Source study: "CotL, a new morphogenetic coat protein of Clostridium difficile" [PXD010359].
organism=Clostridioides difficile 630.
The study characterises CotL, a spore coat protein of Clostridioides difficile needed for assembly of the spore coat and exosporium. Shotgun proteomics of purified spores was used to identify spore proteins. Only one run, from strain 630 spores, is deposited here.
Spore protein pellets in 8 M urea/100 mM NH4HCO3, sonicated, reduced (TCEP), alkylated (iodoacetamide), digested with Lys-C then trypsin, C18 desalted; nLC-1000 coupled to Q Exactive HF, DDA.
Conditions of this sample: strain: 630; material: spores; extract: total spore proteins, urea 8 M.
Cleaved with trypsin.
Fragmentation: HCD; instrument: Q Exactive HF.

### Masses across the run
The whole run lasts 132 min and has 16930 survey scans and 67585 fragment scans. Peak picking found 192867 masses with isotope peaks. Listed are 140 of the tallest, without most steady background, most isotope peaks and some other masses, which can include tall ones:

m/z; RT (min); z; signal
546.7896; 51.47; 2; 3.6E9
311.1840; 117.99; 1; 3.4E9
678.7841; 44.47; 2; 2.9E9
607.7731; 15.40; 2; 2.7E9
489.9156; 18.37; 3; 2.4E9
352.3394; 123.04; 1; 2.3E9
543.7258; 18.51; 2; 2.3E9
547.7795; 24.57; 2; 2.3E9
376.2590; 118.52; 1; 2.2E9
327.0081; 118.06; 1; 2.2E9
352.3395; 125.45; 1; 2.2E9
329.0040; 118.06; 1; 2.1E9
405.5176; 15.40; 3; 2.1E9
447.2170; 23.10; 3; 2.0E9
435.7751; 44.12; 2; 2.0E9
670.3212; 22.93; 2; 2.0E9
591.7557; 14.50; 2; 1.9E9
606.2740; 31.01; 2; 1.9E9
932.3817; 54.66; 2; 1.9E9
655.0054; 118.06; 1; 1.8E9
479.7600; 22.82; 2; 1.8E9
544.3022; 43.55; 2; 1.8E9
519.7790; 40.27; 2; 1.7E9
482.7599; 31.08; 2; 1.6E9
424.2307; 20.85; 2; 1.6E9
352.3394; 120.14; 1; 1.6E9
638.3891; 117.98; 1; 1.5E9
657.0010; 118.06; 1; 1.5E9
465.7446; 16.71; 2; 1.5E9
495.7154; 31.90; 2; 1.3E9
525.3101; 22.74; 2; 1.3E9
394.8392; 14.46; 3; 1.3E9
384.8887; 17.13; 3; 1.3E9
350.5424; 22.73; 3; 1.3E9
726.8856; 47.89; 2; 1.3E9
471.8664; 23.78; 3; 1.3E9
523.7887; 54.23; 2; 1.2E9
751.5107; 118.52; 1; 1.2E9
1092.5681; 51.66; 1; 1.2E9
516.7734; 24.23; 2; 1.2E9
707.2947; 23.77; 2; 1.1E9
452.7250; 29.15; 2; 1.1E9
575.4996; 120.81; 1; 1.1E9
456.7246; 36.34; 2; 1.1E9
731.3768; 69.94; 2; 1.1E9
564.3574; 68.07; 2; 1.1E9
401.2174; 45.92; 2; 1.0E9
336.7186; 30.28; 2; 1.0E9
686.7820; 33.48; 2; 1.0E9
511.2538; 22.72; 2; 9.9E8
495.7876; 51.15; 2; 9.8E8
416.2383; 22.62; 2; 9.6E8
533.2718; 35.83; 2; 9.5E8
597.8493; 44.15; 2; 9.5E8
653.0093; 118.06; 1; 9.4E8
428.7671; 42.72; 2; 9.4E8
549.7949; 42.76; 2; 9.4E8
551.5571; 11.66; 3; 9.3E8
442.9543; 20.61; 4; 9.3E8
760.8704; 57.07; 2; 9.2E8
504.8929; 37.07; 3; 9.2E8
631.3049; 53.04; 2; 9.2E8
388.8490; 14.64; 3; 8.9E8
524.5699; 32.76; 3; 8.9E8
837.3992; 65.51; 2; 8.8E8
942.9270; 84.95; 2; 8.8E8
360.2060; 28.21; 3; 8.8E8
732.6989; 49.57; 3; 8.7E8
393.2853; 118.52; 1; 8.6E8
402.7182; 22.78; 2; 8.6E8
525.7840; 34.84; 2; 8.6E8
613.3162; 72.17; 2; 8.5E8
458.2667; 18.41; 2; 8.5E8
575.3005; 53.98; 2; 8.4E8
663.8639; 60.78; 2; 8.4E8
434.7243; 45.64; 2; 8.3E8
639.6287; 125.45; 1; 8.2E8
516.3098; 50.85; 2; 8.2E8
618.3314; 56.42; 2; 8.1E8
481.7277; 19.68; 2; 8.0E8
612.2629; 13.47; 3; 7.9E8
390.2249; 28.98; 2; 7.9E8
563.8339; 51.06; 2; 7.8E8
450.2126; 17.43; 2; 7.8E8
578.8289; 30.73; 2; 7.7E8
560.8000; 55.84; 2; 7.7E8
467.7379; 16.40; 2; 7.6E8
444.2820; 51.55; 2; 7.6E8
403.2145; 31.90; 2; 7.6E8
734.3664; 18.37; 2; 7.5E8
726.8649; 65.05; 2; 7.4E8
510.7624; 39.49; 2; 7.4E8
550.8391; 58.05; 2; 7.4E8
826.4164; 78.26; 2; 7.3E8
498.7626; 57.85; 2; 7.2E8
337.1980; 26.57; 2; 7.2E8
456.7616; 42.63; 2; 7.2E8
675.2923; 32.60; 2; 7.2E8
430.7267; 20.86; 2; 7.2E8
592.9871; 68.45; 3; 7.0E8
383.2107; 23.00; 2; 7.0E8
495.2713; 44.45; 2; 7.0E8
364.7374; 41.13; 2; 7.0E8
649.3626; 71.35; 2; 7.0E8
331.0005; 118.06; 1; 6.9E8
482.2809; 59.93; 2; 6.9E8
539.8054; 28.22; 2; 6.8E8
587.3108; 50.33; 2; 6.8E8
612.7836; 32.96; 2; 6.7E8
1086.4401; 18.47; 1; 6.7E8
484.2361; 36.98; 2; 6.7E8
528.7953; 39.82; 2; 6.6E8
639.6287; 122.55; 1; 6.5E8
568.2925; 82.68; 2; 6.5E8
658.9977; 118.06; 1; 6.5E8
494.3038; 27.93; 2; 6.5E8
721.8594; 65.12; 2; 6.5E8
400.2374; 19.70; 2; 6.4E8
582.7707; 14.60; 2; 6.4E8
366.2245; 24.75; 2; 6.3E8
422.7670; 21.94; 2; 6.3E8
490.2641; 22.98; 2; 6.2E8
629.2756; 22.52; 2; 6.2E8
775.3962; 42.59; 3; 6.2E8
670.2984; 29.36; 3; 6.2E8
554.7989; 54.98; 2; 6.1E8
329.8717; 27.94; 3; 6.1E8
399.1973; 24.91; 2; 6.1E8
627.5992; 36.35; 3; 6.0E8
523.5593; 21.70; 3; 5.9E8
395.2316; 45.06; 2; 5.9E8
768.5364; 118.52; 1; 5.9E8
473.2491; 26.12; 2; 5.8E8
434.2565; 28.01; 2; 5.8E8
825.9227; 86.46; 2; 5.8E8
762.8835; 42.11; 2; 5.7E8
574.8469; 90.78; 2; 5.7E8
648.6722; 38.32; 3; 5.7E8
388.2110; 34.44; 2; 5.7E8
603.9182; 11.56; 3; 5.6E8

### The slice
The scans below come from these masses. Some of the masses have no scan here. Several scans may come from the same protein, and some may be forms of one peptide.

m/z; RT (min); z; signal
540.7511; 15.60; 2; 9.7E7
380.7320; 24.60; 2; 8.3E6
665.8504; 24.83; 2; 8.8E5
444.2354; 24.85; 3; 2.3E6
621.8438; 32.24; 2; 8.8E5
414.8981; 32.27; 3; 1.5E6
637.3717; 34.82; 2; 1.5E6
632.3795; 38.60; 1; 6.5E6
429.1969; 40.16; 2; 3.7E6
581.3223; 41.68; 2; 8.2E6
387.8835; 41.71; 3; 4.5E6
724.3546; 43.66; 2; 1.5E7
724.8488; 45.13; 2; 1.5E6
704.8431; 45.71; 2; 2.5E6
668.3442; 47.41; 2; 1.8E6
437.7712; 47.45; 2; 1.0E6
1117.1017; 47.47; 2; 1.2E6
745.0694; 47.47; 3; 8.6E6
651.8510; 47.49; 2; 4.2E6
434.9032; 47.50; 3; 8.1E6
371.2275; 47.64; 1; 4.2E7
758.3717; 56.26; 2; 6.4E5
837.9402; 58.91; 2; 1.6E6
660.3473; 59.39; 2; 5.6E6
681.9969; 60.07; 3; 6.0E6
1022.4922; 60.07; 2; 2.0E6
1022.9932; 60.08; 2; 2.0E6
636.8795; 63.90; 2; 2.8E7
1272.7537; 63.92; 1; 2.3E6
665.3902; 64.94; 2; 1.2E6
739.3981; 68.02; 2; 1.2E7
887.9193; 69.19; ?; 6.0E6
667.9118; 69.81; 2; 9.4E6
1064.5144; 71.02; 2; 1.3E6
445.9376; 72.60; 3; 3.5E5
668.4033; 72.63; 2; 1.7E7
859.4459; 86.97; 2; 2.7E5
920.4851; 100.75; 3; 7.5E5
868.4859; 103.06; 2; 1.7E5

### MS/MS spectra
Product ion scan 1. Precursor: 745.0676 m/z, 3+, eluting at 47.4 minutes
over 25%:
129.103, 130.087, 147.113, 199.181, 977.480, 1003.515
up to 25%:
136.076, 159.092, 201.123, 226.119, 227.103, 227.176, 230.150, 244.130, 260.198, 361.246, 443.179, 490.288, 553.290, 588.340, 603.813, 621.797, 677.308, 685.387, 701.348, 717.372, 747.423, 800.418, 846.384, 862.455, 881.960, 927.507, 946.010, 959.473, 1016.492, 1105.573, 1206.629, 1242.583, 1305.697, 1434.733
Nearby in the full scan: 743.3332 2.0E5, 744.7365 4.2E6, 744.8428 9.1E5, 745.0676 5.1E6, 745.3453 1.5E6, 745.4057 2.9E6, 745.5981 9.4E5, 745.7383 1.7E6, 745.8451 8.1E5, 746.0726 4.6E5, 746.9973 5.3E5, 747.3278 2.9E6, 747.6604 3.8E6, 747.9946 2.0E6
Call: LIDKNTIEVTKDDGTVETIK selected as M+1 - 0.99
Source protein: Dihydrolipoyl dehydrogenase (CD630_07230, Q189R5)
Annotation: y1-H2O 129.103 | a2 199.181 | y9 977.480 | y1 147.113 | y18^2+ 1003.515 | y1-NH3 130.087 | y11 1206.629 | y10 1105.573 | b2 227.176 | y7 747.423 | internal DK 244.130 | y8 862.455 | internal TK 230.150 | y3 361.246 | y16^2+ 881.960 | y2 260.198 | b8 927.507 | y13 1434.733 | b6 685.387 | y10^2+ 553.290 | y12 1305.697 | y17^2+ 946.010 | internal VT 201.123 | y9-H2O 959.473 | y4 490.288 | y11^2+ 603.813

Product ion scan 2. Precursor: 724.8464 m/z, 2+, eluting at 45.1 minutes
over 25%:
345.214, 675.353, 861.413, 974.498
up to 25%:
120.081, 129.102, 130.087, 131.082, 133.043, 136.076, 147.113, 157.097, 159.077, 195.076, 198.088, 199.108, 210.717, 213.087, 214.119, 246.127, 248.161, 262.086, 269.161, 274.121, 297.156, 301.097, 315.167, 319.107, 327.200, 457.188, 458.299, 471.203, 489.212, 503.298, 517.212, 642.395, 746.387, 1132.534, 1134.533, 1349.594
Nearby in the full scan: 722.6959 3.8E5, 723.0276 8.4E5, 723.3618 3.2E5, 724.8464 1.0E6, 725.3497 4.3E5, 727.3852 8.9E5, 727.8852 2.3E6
Call: VGGTC(cam)LN(deam)AGC(cam)IPTK - 0.99
Source protein: Dihydrolipoyl dehydrogenase (CD630_07230, Q189R5)
Annotation: y3 345.214 | y8 861.413 | y9 974.498 | y6 675.353 | y7 746.387 | y1 147.113 | a2 129.102 | y10 1134.533 | imm. C(cam) 133.043 | y1-NH3 130.087 | internal C(cam)L-CO 246.127 | y2 248.161 | internal GT-CO 131.082 | b4-H2O 297.156 | b2 157.097 | internal GTC(cam)-H2O 301.097 | b3 214.119 | y4 458.299 | y3-H2O 327.200 | internal GT 159.077 | internal GTC(cam) 319.107 | internal TC(cam) 262.086 | internal PT 199.108 | internal C(cam)L 274.121 | b4 315.167 | b5-H2O 457.188

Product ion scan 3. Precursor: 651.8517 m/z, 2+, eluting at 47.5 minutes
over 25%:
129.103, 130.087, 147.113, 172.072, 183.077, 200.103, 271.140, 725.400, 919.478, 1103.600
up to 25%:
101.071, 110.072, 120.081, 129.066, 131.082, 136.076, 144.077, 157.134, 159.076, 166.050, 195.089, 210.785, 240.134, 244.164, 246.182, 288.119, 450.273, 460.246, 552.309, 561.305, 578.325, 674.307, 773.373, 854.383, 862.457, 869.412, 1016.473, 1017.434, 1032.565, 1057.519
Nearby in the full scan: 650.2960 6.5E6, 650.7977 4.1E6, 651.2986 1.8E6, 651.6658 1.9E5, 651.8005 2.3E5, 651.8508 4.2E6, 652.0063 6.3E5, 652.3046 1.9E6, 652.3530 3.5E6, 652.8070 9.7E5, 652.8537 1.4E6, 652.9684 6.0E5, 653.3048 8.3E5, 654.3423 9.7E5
Call: AQAIGHFQGFVK - 0.99
Source protein: Dihydrolipoyl dehydrogenase (CD630_07230, Q189R5)
Annotation: b2 200.103 | b3 271.140 | y8 919.478 | y1 147.113 | y10 1103.600 | y1-H2O 129.103 | b2-NH3 183.077 | y6 725.400 | y1-NH3 130.087 | y9 1032.565 | imm. F 120.081 | y7 862.457 | y2 246.182 | y5 578.325 | b10 1057.519 | y4 450.273 | y8^2+ 460.246 | y5-NH3 561.305 | imm. Q 101.071 | imm. H 110.072 | y10^2+ 552.309 | internal GH 195.089

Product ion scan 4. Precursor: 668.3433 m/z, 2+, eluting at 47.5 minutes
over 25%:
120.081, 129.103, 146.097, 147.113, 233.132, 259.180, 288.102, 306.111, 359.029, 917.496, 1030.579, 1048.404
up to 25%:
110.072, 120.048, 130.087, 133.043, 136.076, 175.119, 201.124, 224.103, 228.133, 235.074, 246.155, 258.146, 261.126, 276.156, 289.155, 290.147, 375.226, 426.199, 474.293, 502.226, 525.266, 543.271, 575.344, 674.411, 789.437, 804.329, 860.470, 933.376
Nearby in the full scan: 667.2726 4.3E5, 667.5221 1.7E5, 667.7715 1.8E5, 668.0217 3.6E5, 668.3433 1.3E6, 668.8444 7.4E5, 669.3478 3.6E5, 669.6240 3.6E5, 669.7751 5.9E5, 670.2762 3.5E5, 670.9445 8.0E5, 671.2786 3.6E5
Call: ASM(ox)LGADVTVVEK - 0.99
Source protein: Dihydrolipoyl dehydrogenase (CD630_07230, Q189R5)
Annotation: y9 917.496 | y1-H2O 129.103 | y10 1030.579 | b3 306.111 | internal M(ox)L-CO 233.132 | y1 147.113 | b3-H2O 288.102 | y3 375.226 | y7 789.437 | y2-H2O 258.146 | y5 575.344 | y8 860.470 | y2 276.156 | internal M(ox)L 261.126 | y6 674.411 | y4 474.293 | internal SM(ox) 235.074 | y1-NH3 130.087 | internal VT 201.124

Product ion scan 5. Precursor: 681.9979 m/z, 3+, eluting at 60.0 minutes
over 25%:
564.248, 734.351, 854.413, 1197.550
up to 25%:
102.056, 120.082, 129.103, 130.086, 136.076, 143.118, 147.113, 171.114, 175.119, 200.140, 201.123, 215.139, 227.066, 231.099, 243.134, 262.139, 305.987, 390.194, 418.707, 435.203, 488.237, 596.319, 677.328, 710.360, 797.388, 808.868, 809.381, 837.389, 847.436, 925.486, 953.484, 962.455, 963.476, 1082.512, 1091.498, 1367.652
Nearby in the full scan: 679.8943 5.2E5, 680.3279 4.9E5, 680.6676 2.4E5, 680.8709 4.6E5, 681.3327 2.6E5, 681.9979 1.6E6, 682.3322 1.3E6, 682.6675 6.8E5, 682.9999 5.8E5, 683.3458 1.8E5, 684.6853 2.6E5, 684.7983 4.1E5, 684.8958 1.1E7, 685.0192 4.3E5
Call: RPNLDNSGVEDIGIEMER - 0.99
Source protein: Dihydrolipoyl dehydrogenase (CD630_07230, Q189R5)
Annotation: y6 734.351 | b8 854.413 | b11 1197.550 | y4 564.248 | y8 962.455 | y9 1091.498 | b9 953.484 | y7 847.436 | y5 677.328 | y1 175.119 | b5 596.319 | internal IG-CO 143.118 | b6 710.360 | y3 435.203 | a9 925.486 | b7-H2O^2+ 390.194 | internal IE-CO 215.139 | imm. E 102.056 | b8-H2O^2+ 418.707 | b7 797.388 | b13 1367.652 | b8-NH3 837.389 | b10 1082.512 | internal IE 243.134 | internal IG 171.114

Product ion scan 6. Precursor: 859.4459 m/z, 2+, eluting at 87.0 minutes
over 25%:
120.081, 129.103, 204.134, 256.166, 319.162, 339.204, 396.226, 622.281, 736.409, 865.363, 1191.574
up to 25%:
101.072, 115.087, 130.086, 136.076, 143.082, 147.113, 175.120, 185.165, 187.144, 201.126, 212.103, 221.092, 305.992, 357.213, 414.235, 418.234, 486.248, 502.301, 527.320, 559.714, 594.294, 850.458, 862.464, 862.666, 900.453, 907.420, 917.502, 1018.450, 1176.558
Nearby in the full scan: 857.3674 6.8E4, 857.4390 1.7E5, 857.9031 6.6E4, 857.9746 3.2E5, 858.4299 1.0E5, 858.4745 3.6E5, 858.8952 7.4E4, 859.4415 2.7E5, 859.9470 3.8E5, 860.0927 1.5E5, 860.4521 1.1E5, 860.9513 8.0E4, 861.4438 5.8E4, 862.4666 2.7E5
Call: (carb)-VITGIGVQTC(cam)EVVDGK - 0.90
Source protein: Dihydrolipoyl dehydrogenase (CD630_07230, Q189R5)
Annotation: b4-H2O 396.226 | y1-H2O 129.103 | y11 1191.574 | b2 256.166 | y2 204.134 | b3-H2O 339.204 | y3 319.162 | y8 907.420 | y1 147.113 | a1 115.087 | b1 143.082 | y4 418.234 | y1-NH3 130.086 | b4 414.235 | y9-NH3 1018.450 | b3 357.213 | b5 527.320 | imm. Q 101.072

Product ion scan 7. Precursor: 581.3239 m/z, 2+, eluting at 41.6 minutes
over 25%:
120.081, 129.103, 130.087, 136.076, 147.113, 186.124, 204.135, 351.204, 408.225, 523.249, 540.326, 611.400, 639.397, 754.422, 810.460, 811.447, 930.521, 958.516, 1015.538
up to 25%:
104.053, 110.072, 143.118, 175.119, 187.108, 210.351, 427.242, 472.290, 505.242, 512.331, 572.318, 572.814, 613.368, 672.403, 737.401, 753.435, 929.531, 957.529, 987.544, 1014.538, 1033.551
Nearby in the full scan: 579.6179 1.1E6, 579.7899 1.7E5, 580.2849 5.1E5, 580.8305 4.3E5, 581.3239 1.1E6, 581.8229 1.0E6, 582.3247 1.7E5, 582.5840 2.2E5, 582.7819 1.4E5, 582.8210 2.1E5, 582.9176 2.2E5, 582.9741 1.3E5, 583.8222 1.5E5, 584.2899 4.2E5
Call: RGVNLVN(deam)GFGK - 0.99
Source protein: Dihydrolipoyl dehydrogenase (CD630_07230, Q189R5)
Annotation: y2 204.135 | y1-H2O 129.103 | imm. F 120.081 | b7 754.422 | b6 639.397 | y1 147.113 | y4 408.225 | b8 811.447 | y5 523.249 | a6 611.400 | a9 930.521 | y1-NH3 130.087 | b5 540.326 | y2-H2O 186.124 | y3 351.204 | b9 958.516 | b10 1015.538 | parent-NH3^2+ 572.814 | parent-H2O^2+ 572.318 | a5 512.331 | b4 427.242 | y2-NH3 187.108 | a10 987.544 | b7-NH3 737.401

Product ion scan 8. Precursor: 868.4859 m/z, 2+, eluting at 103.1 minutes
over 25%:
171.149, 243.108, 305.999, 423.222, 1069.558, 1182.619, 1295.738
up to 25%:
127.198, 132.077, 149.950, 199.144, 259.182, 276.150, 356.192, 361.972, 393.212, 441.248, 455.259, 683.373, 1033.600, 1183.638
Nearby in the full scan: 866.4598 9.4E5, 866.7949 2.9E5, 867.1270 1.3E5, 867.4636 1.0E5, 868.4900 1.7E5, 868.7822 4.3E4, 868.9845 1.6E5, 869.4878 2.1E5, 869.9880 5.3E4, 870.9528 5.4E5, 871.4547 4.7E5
Call: VVNQLISGIEFLFEK - 0.90
Source protein: Dihydrolipoyl dehydrogenase (CD630_07230, Q189R5)
Annotation: y10 1182.619 | y9 1069.558 | internal NQ 243.108 | y3 423.222 | a2 171.149 | y11 1295.738 | y5 683.373 | b11-NH3 1183.638 | b2 199.144 | internal VNQL 455.259 | b4 441.248 | internal NQL 356.192

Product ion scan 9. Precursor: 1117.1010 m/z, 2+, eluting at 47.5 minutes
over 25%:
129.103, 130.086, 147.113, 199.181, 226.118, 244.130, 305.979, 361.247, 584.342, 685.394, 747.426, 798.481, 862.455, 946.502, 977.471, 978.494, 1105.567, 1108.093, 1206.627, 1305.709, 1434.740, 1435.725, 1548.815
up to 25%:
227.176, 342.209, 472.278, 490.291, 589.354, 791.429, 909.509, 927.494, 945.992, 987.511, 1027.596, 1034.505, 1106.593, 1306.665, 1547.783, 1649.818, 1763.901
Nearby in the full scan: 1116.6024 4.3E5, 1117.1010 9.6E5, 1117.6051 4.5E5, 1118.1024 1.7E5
Call: LIDKNTIEVTKDDGTVETIK selected as M+1 - 0.99
Source protein: Dihydrolipoyl dehydrogenase (CD630_07230, Q189R5)
Annotation: internal DK 244.130 | y7 747.426 | y1-H2O 129.103 | y11 1206.627 | y13 1434.740 | parent-NH3^2+ 1108.093 | y8 862.455 | b5 584.342 | b7 798.481 | y3 361.247 | a2 199.181 | y17^2+ iso1 946.502 | y9 977.471 | b6 685.394 | b18-NH3^2+ 978.494 | y12 1305.709 | y1 147.113 | y10 1105.567 | y1-NH3 130.086 | b17-H2O^2+ 927.494 | y4 490.291 | y5 589.354 | y17^2+ 945.992 | b3 342.209 | y4-H2O 472.278 | b2 227.176 | b8-H2O 909.509

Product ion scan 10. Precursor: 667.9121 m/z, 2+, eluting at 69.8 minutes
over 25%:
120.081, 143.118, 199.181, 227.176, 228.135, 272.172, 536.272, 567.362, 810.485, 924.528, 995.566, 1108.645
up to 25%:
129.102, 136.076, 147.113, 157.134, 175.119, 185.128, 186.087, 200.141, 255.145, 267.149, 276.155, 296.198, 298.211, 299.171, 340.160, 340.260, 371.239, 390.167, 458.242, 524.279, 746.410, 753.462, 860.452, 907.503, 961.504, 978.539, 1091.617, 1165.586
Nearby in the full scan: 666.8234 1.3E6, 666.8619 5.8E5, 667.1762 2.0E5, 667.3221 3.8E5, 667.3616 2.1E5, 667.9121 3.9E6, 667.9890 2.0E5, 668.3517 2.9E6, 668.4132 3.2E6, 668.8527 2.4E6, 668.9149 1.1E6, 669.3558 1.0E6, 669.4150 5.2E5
Call: IILANGSVPVVPR - 0.99
Source protein: Dihydrolipoyl dehydrogenase (CD630_07230, Q189R5)
Annotation: y5 567.362 | b2 227.176 | a2 199.181 | y10 995.566 | y9 924.528 | y11 1108.645 | y8 810.485 | y2 272.172 | b3 340.260 | y7 753.462 | y11-NH3 1091.617 | y10-NH3 978.539 | internal LA-CO 157.134 | y2-NH3 255.145 | internal AN 186.087 | y9-NH3 907.503 | y3 371.239 | y1 175.119 | internal ILA 298.211 | internal LA 185.128 | internal VPV 296.198 | internal LAN 299.171

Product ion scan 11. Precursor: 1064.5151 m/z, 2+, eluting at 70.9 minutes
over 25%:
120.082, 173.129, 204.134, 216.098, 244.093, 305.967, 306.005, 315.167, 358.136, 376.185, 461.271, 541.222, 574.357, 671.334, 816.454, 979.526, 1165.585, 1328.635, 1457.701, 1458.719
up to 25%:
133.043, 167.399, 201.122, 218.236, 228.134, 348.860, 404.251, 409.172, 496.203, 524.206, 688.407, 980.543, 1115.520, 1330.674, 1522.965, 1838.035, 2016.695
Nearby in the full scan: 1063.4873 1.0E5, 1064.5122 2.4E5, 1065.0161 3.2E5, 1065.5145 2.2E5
Call: SINENLEYGEYGANLGSLGK - 0.99
Source protein: Membrane protein (CD630_12840, Q18BE5)
Annotation: y12 1165.585 | y13 1328.635 | y9 816.454 | y5 461.271 | internal NE 244.093 | internal NE-CO 216.098 | b5-NH3 541.222 | y10 979.526 | y2 204.134 | b3 315.167 | a2 173.129 | y14 1457.701 | y6 574.357 | b6 671.334 | internal NEN 358.136 | y4 404.251 | b2 201.122 | internal IN 228.134 | y7 688.407

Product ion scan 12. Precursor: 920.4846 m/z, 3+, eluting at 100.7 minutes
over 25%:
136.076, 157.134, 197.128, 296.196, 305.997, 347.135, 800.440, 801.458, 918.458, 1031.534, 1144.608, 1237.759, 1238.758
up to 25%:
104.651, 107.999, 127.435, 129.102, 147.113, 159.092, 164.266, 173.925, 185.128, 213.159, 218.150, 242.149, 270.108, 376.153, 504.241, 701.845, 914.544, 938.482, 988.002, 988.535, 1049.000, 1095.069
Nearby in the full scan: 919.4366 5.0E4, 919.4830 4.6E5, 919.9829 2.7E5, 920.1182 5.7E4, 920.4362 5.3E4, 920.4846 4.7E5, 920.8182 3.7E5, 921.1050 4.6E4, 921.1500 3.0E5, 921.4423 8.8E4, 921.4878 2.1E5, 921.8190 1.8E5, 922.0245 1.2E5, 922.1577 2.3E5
Call: ALGTEVTIVEM(ox)VDQILLNEDKDVAK - 0.90
Source protein: Dihydrolipoyl dehydrogenase (CD630_07230, Q189R5)
Annotation: a2 157.134 | y10 1144.608 | y9 1031.534 | y14^2+ 800.440 | y8 918.458 | y16^2+ 938.482 | y2 218.150 | y19^2+ 1095.069 | y17^2+ 988.002 | y1-H2O 129.102 | b2 185.128 | internal VEM(ox) 376.153 | y1 147.113 | b3 242.149

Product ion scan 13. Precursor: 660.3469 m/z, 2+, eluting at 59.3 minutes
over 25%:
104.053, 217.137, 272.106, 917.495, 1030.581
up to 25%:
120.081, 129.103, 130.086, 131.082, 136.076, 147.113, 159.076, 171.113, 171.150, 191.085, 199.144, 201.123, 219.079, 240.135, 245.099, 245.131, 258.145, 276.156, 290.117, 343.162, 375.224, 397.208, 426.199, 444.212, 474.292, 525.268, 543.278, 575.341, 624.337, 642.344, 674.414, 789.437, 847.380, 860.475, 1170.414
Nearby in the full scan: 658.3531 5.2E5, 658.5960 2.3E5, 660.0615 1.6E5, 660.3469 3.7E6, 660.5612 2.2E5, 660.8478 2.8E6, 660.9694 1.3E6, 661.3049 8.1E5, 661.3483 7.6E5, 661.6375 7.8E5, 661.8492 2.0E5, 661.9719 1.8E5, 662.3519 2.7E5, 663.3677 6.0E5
Relative to scan 4, the neutral mass is about 15.99 Da lighter. Shared peaks include that scan's y3, y4, y5, y6, y7, y8, y9 and y10. Shifted by that mass: scan 4's b3 to 290.117.
Call: ASMLGADVTVVEK - 0.99
Source protein: Dihydrolipoyl dehydrogenase (CD630_07230, Q189R5)
Annotation: y9 917.495 | imm. M 104.053 | b3-H2O 272.106 | y10 1030.581 | internal ML-CO 217.137 | y3 375.224 | y7 789.437 | b3 290.117 | y1-H2O 129.103 | y5 575.341 | y8 860.475 | y6 674.414 | y1 147.113 | y2-H2O 258.145 | y2 276.156 | y4 474.292 | b2 159.076 | internal VT 201.123 | internal VV-CO 171.150 | internal ML 245.131 | a2 131.082 | internal LG 171.113 | internal GADV 343.162 | y1-NH3 130.086 | internal SM-CO 191.085 | internal SM 219.079 | internal VV 199.144

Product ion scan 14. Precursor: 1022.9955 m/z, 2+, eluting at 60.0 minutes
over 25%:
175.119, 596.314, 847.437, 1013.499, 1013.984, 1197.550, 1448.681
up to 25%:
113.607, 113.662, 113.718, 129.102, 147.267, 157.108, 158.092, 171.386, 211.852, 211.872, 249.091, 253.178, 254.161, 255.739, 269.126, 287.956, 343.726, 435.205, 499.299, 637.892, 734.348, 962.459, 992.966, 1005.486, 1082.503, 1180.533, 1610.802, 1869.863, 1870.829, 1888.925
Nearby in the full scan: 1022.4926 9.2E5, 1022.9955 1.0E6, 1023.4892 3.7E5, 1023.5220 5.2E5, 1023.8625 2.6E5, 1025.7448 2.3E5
Call: RPNLDNSGVEDIGIEMER selected as M+1 - 0.90
Source protein: Dihydrolipoyl dehydrogenase (CD630_07230, Q189R5)
Annotation: parent-NH3^2+ 1013.984 | y7 847.437 | b11 1197.550 | b5 596.314 | y1 175.119 | y13 1448.681 | parent-H2O^2+ 1013.499 | y3 435.205 | b11-NH3 1180.533 | b2 254.161 | y17-NH3 1870.829 | y8 962.459 | b17 1869.863 | y6 734.348 | y1-H2O 157.108 | y1-NH3 158.092

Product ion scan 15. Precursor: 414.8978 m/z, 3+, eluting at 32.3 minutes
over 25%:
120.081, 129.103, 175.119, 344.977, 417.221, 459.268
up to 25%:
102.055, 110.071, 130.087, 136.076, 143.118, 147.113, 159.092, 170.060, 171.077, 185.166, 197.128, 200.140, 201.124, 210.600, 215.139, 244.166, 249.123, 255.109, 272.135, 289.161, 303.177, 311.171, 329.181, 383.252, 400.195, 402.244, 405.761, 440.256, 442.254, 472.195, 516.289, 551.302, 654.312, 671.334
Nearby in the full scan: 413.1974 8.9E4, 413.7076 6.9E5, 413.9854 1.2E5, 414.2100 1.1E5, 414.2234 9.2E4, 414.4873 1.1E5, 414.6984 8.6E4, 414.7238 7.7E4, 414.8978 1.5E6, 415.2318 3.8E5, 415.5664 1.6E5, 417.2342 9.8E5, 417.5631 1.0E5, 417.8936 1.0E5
Call: AKEINDLGINR - 0.99
Source protein: Membrane protein (CD630_12840, Q18BE5)
Annotation: y4 459.268 | y1 175.119 | b6 671.334 | y2 289.161 | y2-NH3 272.135 | b2 200.140 | y3 402.244 | b6-NH3 654.312 | b3 329.181 | b3-H2O 311.171 | imm. E 102.055

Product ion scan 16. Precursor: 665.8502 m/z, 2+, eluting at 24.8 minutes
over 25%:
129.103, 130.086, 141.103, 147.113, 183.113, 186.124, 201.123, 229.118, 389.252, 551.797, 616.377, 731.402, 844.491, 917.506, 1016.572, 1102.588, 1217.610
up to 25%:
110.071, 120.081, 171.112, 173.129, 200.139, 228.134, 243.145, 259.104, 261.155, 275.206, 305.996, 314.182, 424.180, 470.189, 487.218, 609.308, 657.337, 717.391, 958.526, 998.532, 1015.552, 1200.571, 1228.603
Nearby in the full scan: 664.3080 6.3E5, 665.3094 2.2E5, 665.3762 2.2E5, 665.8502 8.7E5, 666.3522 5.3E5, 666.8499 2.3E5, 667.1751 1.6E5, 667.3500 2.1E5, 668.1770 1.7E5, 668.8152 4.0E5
Call: IDSGNIDNINKK - 0.99
Source protein: Membrane protein (CD630_12840, Q18BE5)
Annotation: y6 731.402 | b2 229.118 | y1-H2O 129.103 | y10 1102.588 | y5 616.377 | y11 1217.610 | a2 201.123 | y1 147.113 | y10^2+ 551.797 | y7 844.491 | y3 389.252 | y1-NH3 130.086 | internal NI 228.134 | y9 1015.552 | internal SGN 259.104 | b5 487.218 | b5-NH3 470.189 | y11^2+ 609.308 | internal NK 243.145 | y11-NH3 1200.571 | y8 958.526 | internal NI-CO 200.139 | parent-NH3^2+ 657.337 | y9-NH3 998.532 | y2 275.206

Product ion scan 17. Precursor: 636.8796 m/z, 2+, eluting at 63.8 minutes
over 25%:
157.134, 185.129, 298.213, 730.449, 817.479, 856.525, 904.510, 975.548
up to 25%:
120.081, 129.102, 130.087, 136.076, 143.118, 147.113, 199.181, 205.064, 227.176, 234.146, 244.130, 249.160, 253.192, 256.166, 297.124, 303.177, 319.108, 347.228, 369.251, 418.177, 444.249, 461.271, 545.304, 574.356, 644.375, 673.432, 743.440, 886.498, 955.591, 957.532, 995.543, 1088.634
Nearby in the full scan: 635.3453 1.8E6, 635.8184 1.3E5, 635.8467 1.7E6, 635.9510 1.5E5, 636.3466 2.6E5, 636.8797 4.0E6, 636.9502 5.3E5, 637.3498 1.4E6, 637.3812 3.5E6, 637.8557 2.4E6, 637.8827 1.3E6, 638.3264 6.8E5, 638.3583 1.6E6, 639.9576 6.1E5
Call: ALLASSGVLNTVK - 0.99
Source protein: Dihydrolipoyl dehydrogenase (CD630_07230, Q189R5)
Annotation: a2 157.134 | b2 185.129 | y9 904.510 | y10 975.548 | b3 298.213 | y8 817.479 | y7 730.449 | y11 1088.634 | y1-H2O 129.102 | y5 574.356 | y4 461.271 | y1 147.113 | y3 347.228 | y1-NH3 130.087 | y4-NH3 444.249 | y10-H2O 957.532 | b4 369.251 | y9-H2O 886.498 | internal LL 227.176 | internal LL-CO 199.181 | internal SGV 244.130
Further peaks fit a co-eluting peptide: M(ox)GNVLVVIEQR, charge 2, m/z 637.35; its peaks: b2 205.064 | y2 303.177 | b3 319.108 | b4 418.177 | y4 545.304 | y5 644.375 | y6 743.440 | y7 856.525 | y8 955.591

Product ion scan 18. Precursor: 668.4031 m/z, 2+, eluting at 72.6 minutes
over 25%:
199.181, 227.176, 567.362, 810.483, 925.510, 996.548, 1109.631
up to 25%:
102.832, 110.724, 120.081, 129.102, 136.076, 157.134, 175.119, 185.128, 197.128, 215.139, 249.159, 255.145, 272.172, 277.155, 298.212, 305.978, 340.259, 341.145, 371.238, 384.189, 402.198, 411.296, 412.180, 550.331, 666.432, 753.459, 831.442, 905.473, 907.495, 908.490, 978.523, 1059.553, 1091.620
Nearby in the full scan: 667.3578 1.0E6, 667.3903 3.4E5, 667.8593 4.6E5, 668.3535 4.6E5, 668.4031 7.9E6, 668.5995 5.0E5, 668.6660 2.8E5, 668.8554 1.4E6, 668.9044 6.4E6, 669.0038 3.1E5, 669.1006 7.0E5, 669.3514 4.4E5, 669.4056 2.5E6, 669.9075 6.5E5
Relative to scan 10, the neutral mass is about 0.98 Da heavier. Recurring here: scan 10's b2, b3, y1, y2, y3, y5, y7 and y8. Moved by the same mass: that scan's y9 to 925.510, y10 to 996.548, y11 to 1109.631.
Call: IILAN(deam)GSVPVVPR - 0.99
Source protein: Dihydrolipoyl dehydrogenase (CD630_07230, Q189R5)
Annotation: b2 227.176 | y9 925.510 | a2 199.181 | y10 996.548 | y5 567.362 | y8 810.483 | y11 1109.631 | b3 340.259 | y2 272.172 | internal LA-CO 157.134 | y7 753.459 | internal LA 185.128 | y6 666.432 | y9-NH3 908.490 | internal ILA 298.212 | y9-H2O 907.495 | y11-H2O 1091.620 | y2-NH3 255.145 | y5-NH3 550.331 | internal VP 197.128 | y1 175.119 | y3 371.238 | b4 411.296

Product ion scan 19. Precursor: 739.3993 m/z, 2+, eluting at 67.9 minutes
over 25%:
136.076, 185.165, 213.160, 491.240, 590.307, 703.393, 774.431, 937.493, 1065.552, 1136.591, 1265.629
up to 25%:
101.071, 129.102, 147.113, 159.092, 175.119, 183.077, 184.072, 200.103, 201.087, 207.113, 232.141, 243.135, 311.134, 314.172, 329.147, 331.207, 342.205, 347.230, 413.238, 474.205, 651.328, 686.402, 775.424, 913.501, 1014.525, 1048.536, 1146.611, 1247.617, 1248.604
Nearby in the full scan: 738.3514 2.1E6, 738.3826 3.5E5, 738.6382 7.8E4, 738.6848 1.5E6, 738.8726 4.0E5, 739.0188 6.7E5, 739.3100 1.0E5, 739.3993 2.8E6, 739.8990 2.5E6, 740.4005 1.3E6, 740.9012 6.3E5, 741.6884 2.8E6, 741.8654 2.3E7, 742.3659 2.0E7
Call: VIEAQYALVC(cam)VGR - 0.90
Source protein: Dihydrolipoyl dehydrogenase (CD630_07230, Q189R5)
Annotation: a2 185.165 | y8 937.493 | y7 774.431 | b2 213.160 | y11 1265.629 | y10 1136.591 | y9 1065.552 | y6 703.393 | y5 590.307 | y4 491.240 | imm. Y 136.076 | internal EAQ-H2O 311.134 | b3 342.205 | internal IE 243.135 | y2 232.141 | internal EAQ 329.147 | internal EA-H2O 183.077 | y1 175.119 | internal AQ 200.103 | b4 413.238 | internal IEA 314.172 | imm. Q 101.071 | y3 331.207 | y11-H2O 1247.617 | y11-NH3 1248.604 | internal EA 201.087

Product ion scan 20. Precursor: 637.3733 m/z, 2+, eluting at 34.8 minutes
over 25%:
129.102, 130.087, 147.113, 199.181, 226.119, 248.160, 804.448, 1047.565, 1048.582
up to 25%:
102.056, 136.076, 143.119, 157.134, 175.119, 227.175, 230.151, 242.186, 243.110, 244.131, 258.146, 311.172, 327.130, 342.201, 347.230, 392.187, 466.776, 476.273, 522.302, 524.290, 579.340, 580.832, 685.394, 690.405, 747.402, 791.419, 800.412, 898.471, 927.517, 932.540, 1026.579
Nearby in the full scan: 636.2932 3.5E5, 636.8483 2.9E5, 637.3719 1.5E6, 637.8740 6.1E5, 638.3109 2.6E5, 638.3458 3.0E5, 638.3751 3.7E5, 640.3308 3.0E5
Call: LIDKNTIEVTK - 0.99
Source protein: Dihydrolipoyl dehydrogenase (CD630_07230, Q189R5)
Annotation: y1-H2O 129.102 | a2 199.181 | y9 1047.565 | y1 147.113 | y2 248.160 | y7 804.448 | y1-NH3 130.087 | y9^2+ 524.290 | y3 347.230 | internal DK 244.131 | y6 690.405 | y8 932.540 | y4 476.273 | b2 227.175 | b8 927.517 | y10^2+ 580.832 | y2-H2O 230.151 | y8^2+ 466.776 | b6 685.394 | b9 1026.579 | imm. E 102.056 | b3 342.201

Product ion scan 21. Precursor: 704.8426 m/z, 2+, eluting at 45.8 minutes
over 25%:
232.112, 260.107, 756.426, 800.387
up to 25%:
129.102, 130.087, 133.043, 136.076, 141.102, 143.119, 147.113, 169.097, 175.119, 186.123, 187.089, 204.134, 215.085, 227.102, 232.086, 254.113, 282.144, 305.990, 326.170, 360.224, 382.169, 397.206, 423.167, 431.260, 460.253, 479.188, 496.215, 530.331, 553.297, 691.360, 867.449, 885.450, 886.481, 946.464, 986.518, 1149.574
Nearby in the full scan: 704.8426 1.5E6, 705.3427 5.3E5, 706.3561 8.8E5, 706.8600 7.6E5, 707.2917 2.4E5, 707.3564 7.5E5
Call: C(cam)VYTEPEVAGVGK - 0.99
Source protein: Dihydrolipoyl dehydrogenase (CD630_07230, Q189R5)
Annotation: a2 232.112 | b2 260.107 | y8 756.426 | y11 1149.574 | y1-H2O 129.102 | imm. Y 136.076 | y10 986.518 | y5 431.260 | a1 133.043 | y4 360.224 | y2 204.134 | internal PEV 326.170 | y6 530.331 | b3 423.167 | internal PEVAGV 553.297 | y1 147.113 | internal EP 227.102 | y2-H2O 186.123 | y1-NH3 130.087 | y9-H2O 867.449 | internal PEVA 397.206

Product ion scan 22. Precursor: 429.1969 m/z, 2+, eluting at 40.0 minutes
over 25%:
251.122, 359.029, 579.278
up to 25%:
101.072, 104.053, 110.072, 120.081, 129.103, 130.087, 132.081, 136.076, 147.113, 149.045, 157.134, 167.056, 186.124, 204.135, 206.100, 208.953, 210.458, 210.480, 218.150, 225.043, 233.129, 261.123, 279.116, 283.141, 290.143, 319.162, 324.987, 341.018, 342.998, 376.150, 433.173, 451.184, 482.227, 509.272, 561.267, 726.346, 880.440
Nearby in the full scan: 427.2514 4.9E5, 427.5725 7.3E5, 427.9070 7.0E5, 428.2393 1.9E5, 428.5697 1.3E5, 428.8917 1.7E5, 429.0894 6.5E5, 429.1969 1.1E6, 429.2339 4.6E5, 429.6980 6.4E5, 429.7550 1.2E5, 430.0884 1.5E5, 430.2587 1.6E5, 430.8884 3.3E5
Call: MFPYDGK - 0.99
Source protein: Dihydrolipoyl dehydrogenase (CD630_07230, Q189R5)
Annotation: a2 251.122 | y5 579.278 | y1-H2O 129.103 | imm. F 120.081 | y2 204.135 | y3 319.162 | imm. M 104.053 | internal PYD 376.150 | y4 482.227 | imm. Y 136.076 | y1 147.113 | y5^2+ 290.143 | y1-NH3 130.087 | y5-H2O 561.267 | internal PYDG 433.173 | y6 726.346 | y2-H2O 186.124 | b2 279.116

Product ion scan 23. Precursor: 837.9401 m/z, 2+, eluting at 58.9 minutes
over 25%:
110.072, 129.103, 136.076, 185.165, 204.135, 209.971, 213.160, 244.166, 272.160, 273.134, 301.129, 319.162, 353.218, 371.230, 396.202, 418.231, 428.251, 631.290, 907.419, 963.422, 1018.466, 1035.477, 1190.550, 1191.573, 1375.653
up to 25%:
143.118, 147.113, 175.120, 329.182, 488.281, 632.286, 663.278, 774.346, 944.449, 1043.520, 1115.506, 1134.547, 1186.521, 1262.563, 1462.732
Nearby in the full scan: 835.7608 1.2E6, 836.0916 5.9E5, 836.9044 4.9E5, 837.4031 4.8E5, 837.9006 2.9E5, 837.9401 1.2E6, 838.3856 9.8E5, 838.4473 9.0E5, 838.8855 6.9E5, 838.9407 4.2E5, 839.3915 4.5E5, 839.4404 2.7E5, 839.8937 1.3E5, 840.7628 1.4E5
Against scan 6, the neutral mass is about 43.01 Da lighter. Shared peaks include scan 6's y1, y2, y3, y4, y8 and y11. Shifted by that mass: that scan's b2 to 213.160, b4 to 371.230.
Call: VITGIGVQTC(cam)EVVDGK - 0.99
Source protein: Dihydrolipoyl dehydrogenase (CD630_07230, Q189R5)
Annotation: y11 1191.573 | a2 185.165 | y3 319.162 | b4 371.230 | b2 213.160 | y8 907.419 | y1-H2O 129.103 | y2 204.135 | y9 1035.477 | y4 418.231 | b4-H2O 353.218 | internal ITG 272.160 | y10 1134.547 | y14 1462.732 | internal VQT 329.182 | y1 147.113

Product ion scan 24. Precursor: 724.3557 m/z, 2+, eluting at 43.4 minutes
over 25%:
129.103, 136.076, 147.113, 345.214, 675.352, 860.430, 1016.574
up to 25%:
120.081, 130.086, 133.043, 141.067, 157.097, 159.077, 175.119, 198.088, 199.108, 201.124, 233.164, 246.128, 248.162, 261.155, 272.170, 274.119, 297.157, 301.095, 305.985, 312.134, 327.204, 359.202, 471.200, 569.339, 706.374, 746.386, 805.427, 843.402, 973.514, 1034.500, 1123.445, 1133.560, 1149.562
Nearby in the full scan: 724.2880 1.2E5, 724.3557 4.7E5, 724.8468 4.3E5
Relative to scan 2, the neutral mass is about 0.98 Da lighter. Shared peaks include scan 2's b2, y1, y2, y3, y6 and y7. Shifted by that mass: scan 2's y8 to 860.430, y9 to 973.514, y10 to 1133.560.
Call: VGGTC(cam)LNAGC(cam)IPTK - 0.99
Source protein: Dihydrolipoyl dehydrogenase (CD630_07230, Q189R5)
Annotation: y3 345.214 | y8 860.430 | y6 675.352 | a2 129.103 | y1 147.113 | y9 973.514 | y1-NH3 130.086 | imm. C(cam) 133.043 | y7 746.386 | y8-NH3 843.402 | b4-H2O 297.157 | b2 157.097 | y2 248.162 | y10 1133.560 | y3-H2O 327.204 | internal GT-H2O 141.067 | internal PT 199.108 | internal GT 159.077

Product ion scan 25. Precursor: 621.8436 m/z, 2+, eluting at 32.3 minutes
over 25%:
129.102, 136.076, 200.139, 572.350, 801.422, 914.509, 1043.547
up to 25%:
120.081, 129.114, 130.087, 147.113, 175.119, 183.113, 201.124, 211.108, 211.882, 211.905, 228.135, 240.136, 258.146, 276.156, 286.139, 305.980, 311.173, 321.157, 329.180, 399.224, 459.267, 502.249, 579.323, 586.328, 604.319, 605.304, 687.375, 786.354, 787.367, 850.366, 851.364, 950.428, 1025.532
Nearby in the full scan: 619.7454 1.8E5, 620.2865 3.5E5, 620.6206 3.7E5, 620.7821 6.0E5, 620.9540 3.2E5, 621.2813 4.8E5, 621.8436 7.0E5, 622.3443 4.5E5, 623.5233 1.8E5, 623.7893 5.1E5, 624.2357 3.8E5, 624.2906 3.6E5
The same neutral mass as scan 15, at another charge and at about the same time. Shared peaks include scan 15's b2, b3, y1 and y4.
Call: AKEINDLGINR - 0.99
Source protein: Membrane protein (CD630_12840, Q18BE5)
Annotation: y9 1043.547 | y8 914.509 | y7 801.422 | y5 572.350 | b2 200.139 | b3 329.180 | internal IN 228.135 | y1 175.119 | b2-NH3 183.113 | y4 459.267 | b3-H2O 311.173 | internal DLG 286.139 | y6 687.375 | y9-H2O 1025.532 | y10^2+ 586.328 | internal KE-H2O 240.136 | internal KE 258.146 | internal DLGI 399.224 | imm. R 129.114

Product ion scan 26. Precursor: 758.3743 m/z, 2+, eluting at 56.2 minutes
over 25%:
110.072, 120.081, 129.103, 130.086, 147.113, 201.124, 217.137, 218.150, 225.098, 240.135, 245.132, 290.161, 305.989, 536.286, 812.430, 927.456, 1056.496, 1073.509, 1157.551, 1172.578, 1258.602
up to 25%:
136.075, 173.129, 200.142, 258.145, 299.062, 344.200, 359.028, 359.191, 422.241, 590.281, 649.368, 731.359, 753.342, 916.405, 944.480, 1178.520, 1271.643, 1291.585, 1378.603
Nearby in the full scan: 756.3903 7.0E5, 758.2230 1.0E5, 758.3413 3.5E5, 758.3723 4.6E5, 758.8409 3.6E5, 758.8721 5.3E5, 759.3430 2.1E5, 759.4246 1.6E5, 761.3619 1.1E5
Call: ASVTTEDYINFQK - 0.90
Source protein: Membrane protein (CD630_12840, Q18BE5)
Annotation: b3-H2O 240.135 | y1-H2O 129.103 | y4 536.286 | y1 147.113 | imm. F 120.081 | y10 1258.602 | y7 927.456 | y8 1056.496 | y1-NH3 130.086 | y9 1157.551 | internal VT 201.124 | y6 812.430 | imm. Y 136.075 | b3 258.145 | y3 422.241 | internal VT-CO 173.129 | y5 649.368 | b4 359.191
Further peaks fit a co-eluting peptide: HSLFDYYGAEDAK, charge 2, m/z 758.34; its peaks: y2 218.150 | b2 225.098 | y6 590.281 | y7 753.342 | y8 916.405 | y11 1291.585

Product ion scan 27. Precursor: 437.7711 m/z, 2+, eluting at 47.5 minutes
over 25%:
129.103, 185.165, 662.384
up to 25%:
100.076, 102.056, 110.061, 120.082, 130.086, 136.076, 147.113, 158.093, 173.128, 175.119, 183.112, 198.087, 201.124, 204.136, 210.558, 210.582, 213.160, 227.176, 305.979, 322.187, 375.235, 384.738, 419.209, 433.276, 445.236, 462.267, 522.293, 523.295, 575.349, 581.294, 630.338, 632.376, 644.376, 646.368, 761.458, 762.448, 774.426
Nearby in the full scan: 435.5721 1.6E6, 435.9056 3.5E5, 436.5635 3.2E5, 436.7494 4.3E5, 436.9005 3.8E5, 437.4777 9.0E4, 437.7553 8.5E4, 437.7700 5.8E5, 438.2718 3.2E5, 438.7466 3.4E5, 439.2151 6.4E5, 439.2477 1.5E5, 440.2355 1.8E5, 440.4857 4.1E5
Call: IVSISSIR - 0.99
Source protein: Membrane protein (CD630_12840, Q18BE5)
Annotation: y6 662.384 | a2 185.165 | y4 462.267 | y1 175.119 | y7 761.458 | b2 213.160 | internal SI-CO 173.128 | y5 575.349 | internal SI 201.124 | y6-H2O 644.376 | y4-NH3 445.236 | y3 375.235 | y1-NH3 158.093 | internal SI-H2O 183.112

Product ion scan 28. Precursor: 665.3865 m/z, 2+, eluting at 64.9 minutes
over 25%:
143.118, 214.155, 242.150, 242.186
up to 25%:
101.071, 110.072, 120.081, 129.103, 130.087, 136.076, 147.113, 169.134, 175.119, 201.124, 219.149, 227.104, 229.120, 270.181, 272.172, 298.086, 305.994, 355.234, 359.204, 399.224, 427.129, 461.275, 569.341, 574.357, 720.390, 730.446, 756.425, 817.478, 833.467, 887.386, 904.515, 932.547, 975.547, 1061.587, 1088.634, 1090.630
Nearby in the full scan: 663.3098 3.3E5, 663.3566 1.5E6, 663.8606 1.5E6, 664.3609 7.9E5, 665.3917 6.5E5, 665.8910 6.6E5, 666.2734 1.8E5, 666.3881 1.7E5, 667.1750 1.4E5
Against scan 17, this peptide measures about 57.01 Da heavier. Shared peaks include that scan's y1, y4, y5, y7, y8, y9, y10 and y11. Shifted by that mass: scan 17's b2 to 242.150, b3 to 355.234.
Call: (cam)-ALLASSGVLNTVK - 0.65
Source protein: Dihydrolipoyl dehydrogenase (CD630_07230, Q189R5), if the peptide is right
Annotation: a2 214.155 | b2 242.150 | a1 101.071 | y11 1088.634 | y10 975.547 | y9 904.515 | b3 355.234 | y1-H2O 129.103 | y4 461.275 | y1 147.113 | y5 574.357 | internal GVL 270.181 | y8 817.478 | b8 756.425 | y7 730.446 | internal TV 201.124 | y1-NH3 130.087

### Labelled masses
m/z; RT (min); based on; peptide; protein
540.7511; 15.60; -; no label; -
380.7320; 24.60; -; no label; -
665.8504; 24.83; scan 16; IDSGNIDNINKK; Membrane protein (Q18BE5)
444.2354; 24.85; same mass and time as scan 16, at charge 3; IDSGNIDNINKK; Membrane protein (Q18BE5)
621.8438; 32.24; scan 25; AKEINDLGINR; Membrane protein (Q18BE5)
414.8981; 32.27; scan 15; AKEINDLGINR; Membrane protein (Q18BE5)
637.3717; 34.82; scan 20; LIDKNTIEVTK; Dihydrolipoyl dehydrogenase (Q189R5)
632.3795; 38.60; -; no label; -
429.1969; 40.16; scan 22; MFPYDGK; Dihydrolipoyl dehydrogenase (Q189R5)
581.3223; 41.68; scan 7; RGVNLVN(deam)GFGK; Dihydrolipoyl dehydrogenase (Q189R5)
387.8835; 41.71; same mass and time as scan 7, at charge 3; RGVNLVN(deam)GFGK; Dihydrolipoyl dehydrogenase (Q189R5)
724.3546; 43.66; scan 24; VGGTC(cam)LNAGC(cam)IPTK; Dihydrolipoyl dehydrogenase (Q189R5)
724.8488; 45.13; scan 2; VGGTC(cam)LN(deam)AGC(cam)IPTK; Dihydrolipoyl dehydrogenase (Q189R5)
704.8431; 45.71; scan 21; C(cam)VYTEPEVAGVGK; Dihydrolipoyl dehydrogenase (Q189R5)
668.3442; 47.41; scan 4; ASM(ox)LGADVTVVEK; Dihydrolipoyl dehydrogenase (Q189R5)
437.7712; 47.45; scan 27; IVSISSIR; Membrane protein (Q18BE5)
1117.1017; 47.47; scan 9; LIDKNTIEVTKDDGTVETIK selected as M+1; Dihydrolipoyl dehydrogenase (Q189R5)
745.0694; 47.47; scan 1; LIDKNTIEVTKDDGTVETIK selected as M+1; Dihydrolipoyl dehydrogenase (Q189R5)
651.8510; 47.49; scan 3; AQAIGHFQGFVK; Dihydrolipoyl dehydrogenase (Q189R5)
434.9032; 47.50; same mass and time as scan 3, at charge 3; AQAIGHFQGFVK; Dihydrolipoyl dehydrogenase (Q189R5)
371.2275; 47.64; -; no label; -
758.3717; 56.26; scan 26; ASVTTEDYINFQK; Membrane protein (Q18BE5)
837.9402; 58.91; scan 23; VITGIGVQTC(cam)EVVDGK; Dihydrolipoyl dehydrogenase (Q189R5)
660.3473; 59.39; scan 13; ASMLGADVTVVEK; Dihydrolipoyl dehydrogenase (Q189R5)
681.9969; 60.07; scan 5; RPNLDNSGVEDIGIEMER; Dihydrolipoyl dehydrogenase (Q189R5)
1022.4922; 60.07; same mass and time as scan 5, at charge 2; RPNLDNSGVEDIGIEMER; Dihydrolipoyl dehydrogenase (Q189R5)
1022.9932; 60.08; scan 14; RPNLDNSGVEDIGIEMER selected as M+1; Dihydrolipoyl dehydrogenase (Q189R5)
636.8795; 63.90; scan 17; ALLASSGVLNTVK; Dihydrolipoyl dehydrogenase (Q189R5)
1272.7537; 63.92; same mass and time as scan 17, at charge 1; ALLASSGVLNTVK; Dihydrolipoyl dehydrogenase (Q189R5)
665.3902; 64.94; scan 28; (cam)-ALLASSGVLNTVK (uncertain); Dihydrolipoyl dehydrogenase (Q189R5), if the peptide is right
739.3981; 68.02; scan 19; VIEAQYALVC(cam)VGR; Dihydrolipoyl dehydrogenase (Q189R5)
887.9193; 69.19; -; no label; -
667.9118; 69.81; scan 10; IILANGSVPVVPR; Dihydrolipoyl dehydrogenase (Q189R5)
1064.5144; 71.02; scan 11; SINENLEYGEYGANLGSLGK; Membrane protein (Q18BE5)
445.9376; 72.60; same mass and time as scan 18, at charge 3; IILAN(deam)GSVPVVPR; Dihydrolipoyl dehydrogenase (Q189R5)
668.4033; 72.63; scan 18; IILAN(deam)GSVPVVPR; Dihydrolipoyl dehydrogenase (Q189R5)
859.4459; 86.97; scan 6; (carb)-VITGIGVQTC(cam)EVVDGK; Dihydrolipoyl dehydrogenase (Q189R5)
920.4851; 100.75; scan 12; ALGTEVTIVEM(ox)VDQILLNEDKDVAK; Dihydrolipoyl dehydrogenase (Q189R5)
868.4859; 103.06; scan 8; VVNQLISGIEFLFEK; Dihydrolipoyl dehydrogenase (Q189R5)

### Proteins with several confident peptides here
- Scans 1, 2, 3, 4, 5, 6, 7, 8, 9, 10, 12, 13, 14, 17, 18, 19, 20, 21, 22, 23 and 24: 15 peptides of Dihydrolipoyl dehydrogenase (CD630_07230, Q189R5). These scans cover residues 19-31, 34-60, 87-132, 136-155, 191-215, 228-243, 253-283, 341-353 and 378-389 of its 461 residues. Scan 28 may belong here too.
- Scans 11, 15, 16, 25, 26 and 27: 5 peptides of Membrane protein (CD630_12840, Q18BE5). These scans cover residues 86-98, 115-145, 185-196 and 362-369 of its 723 residues.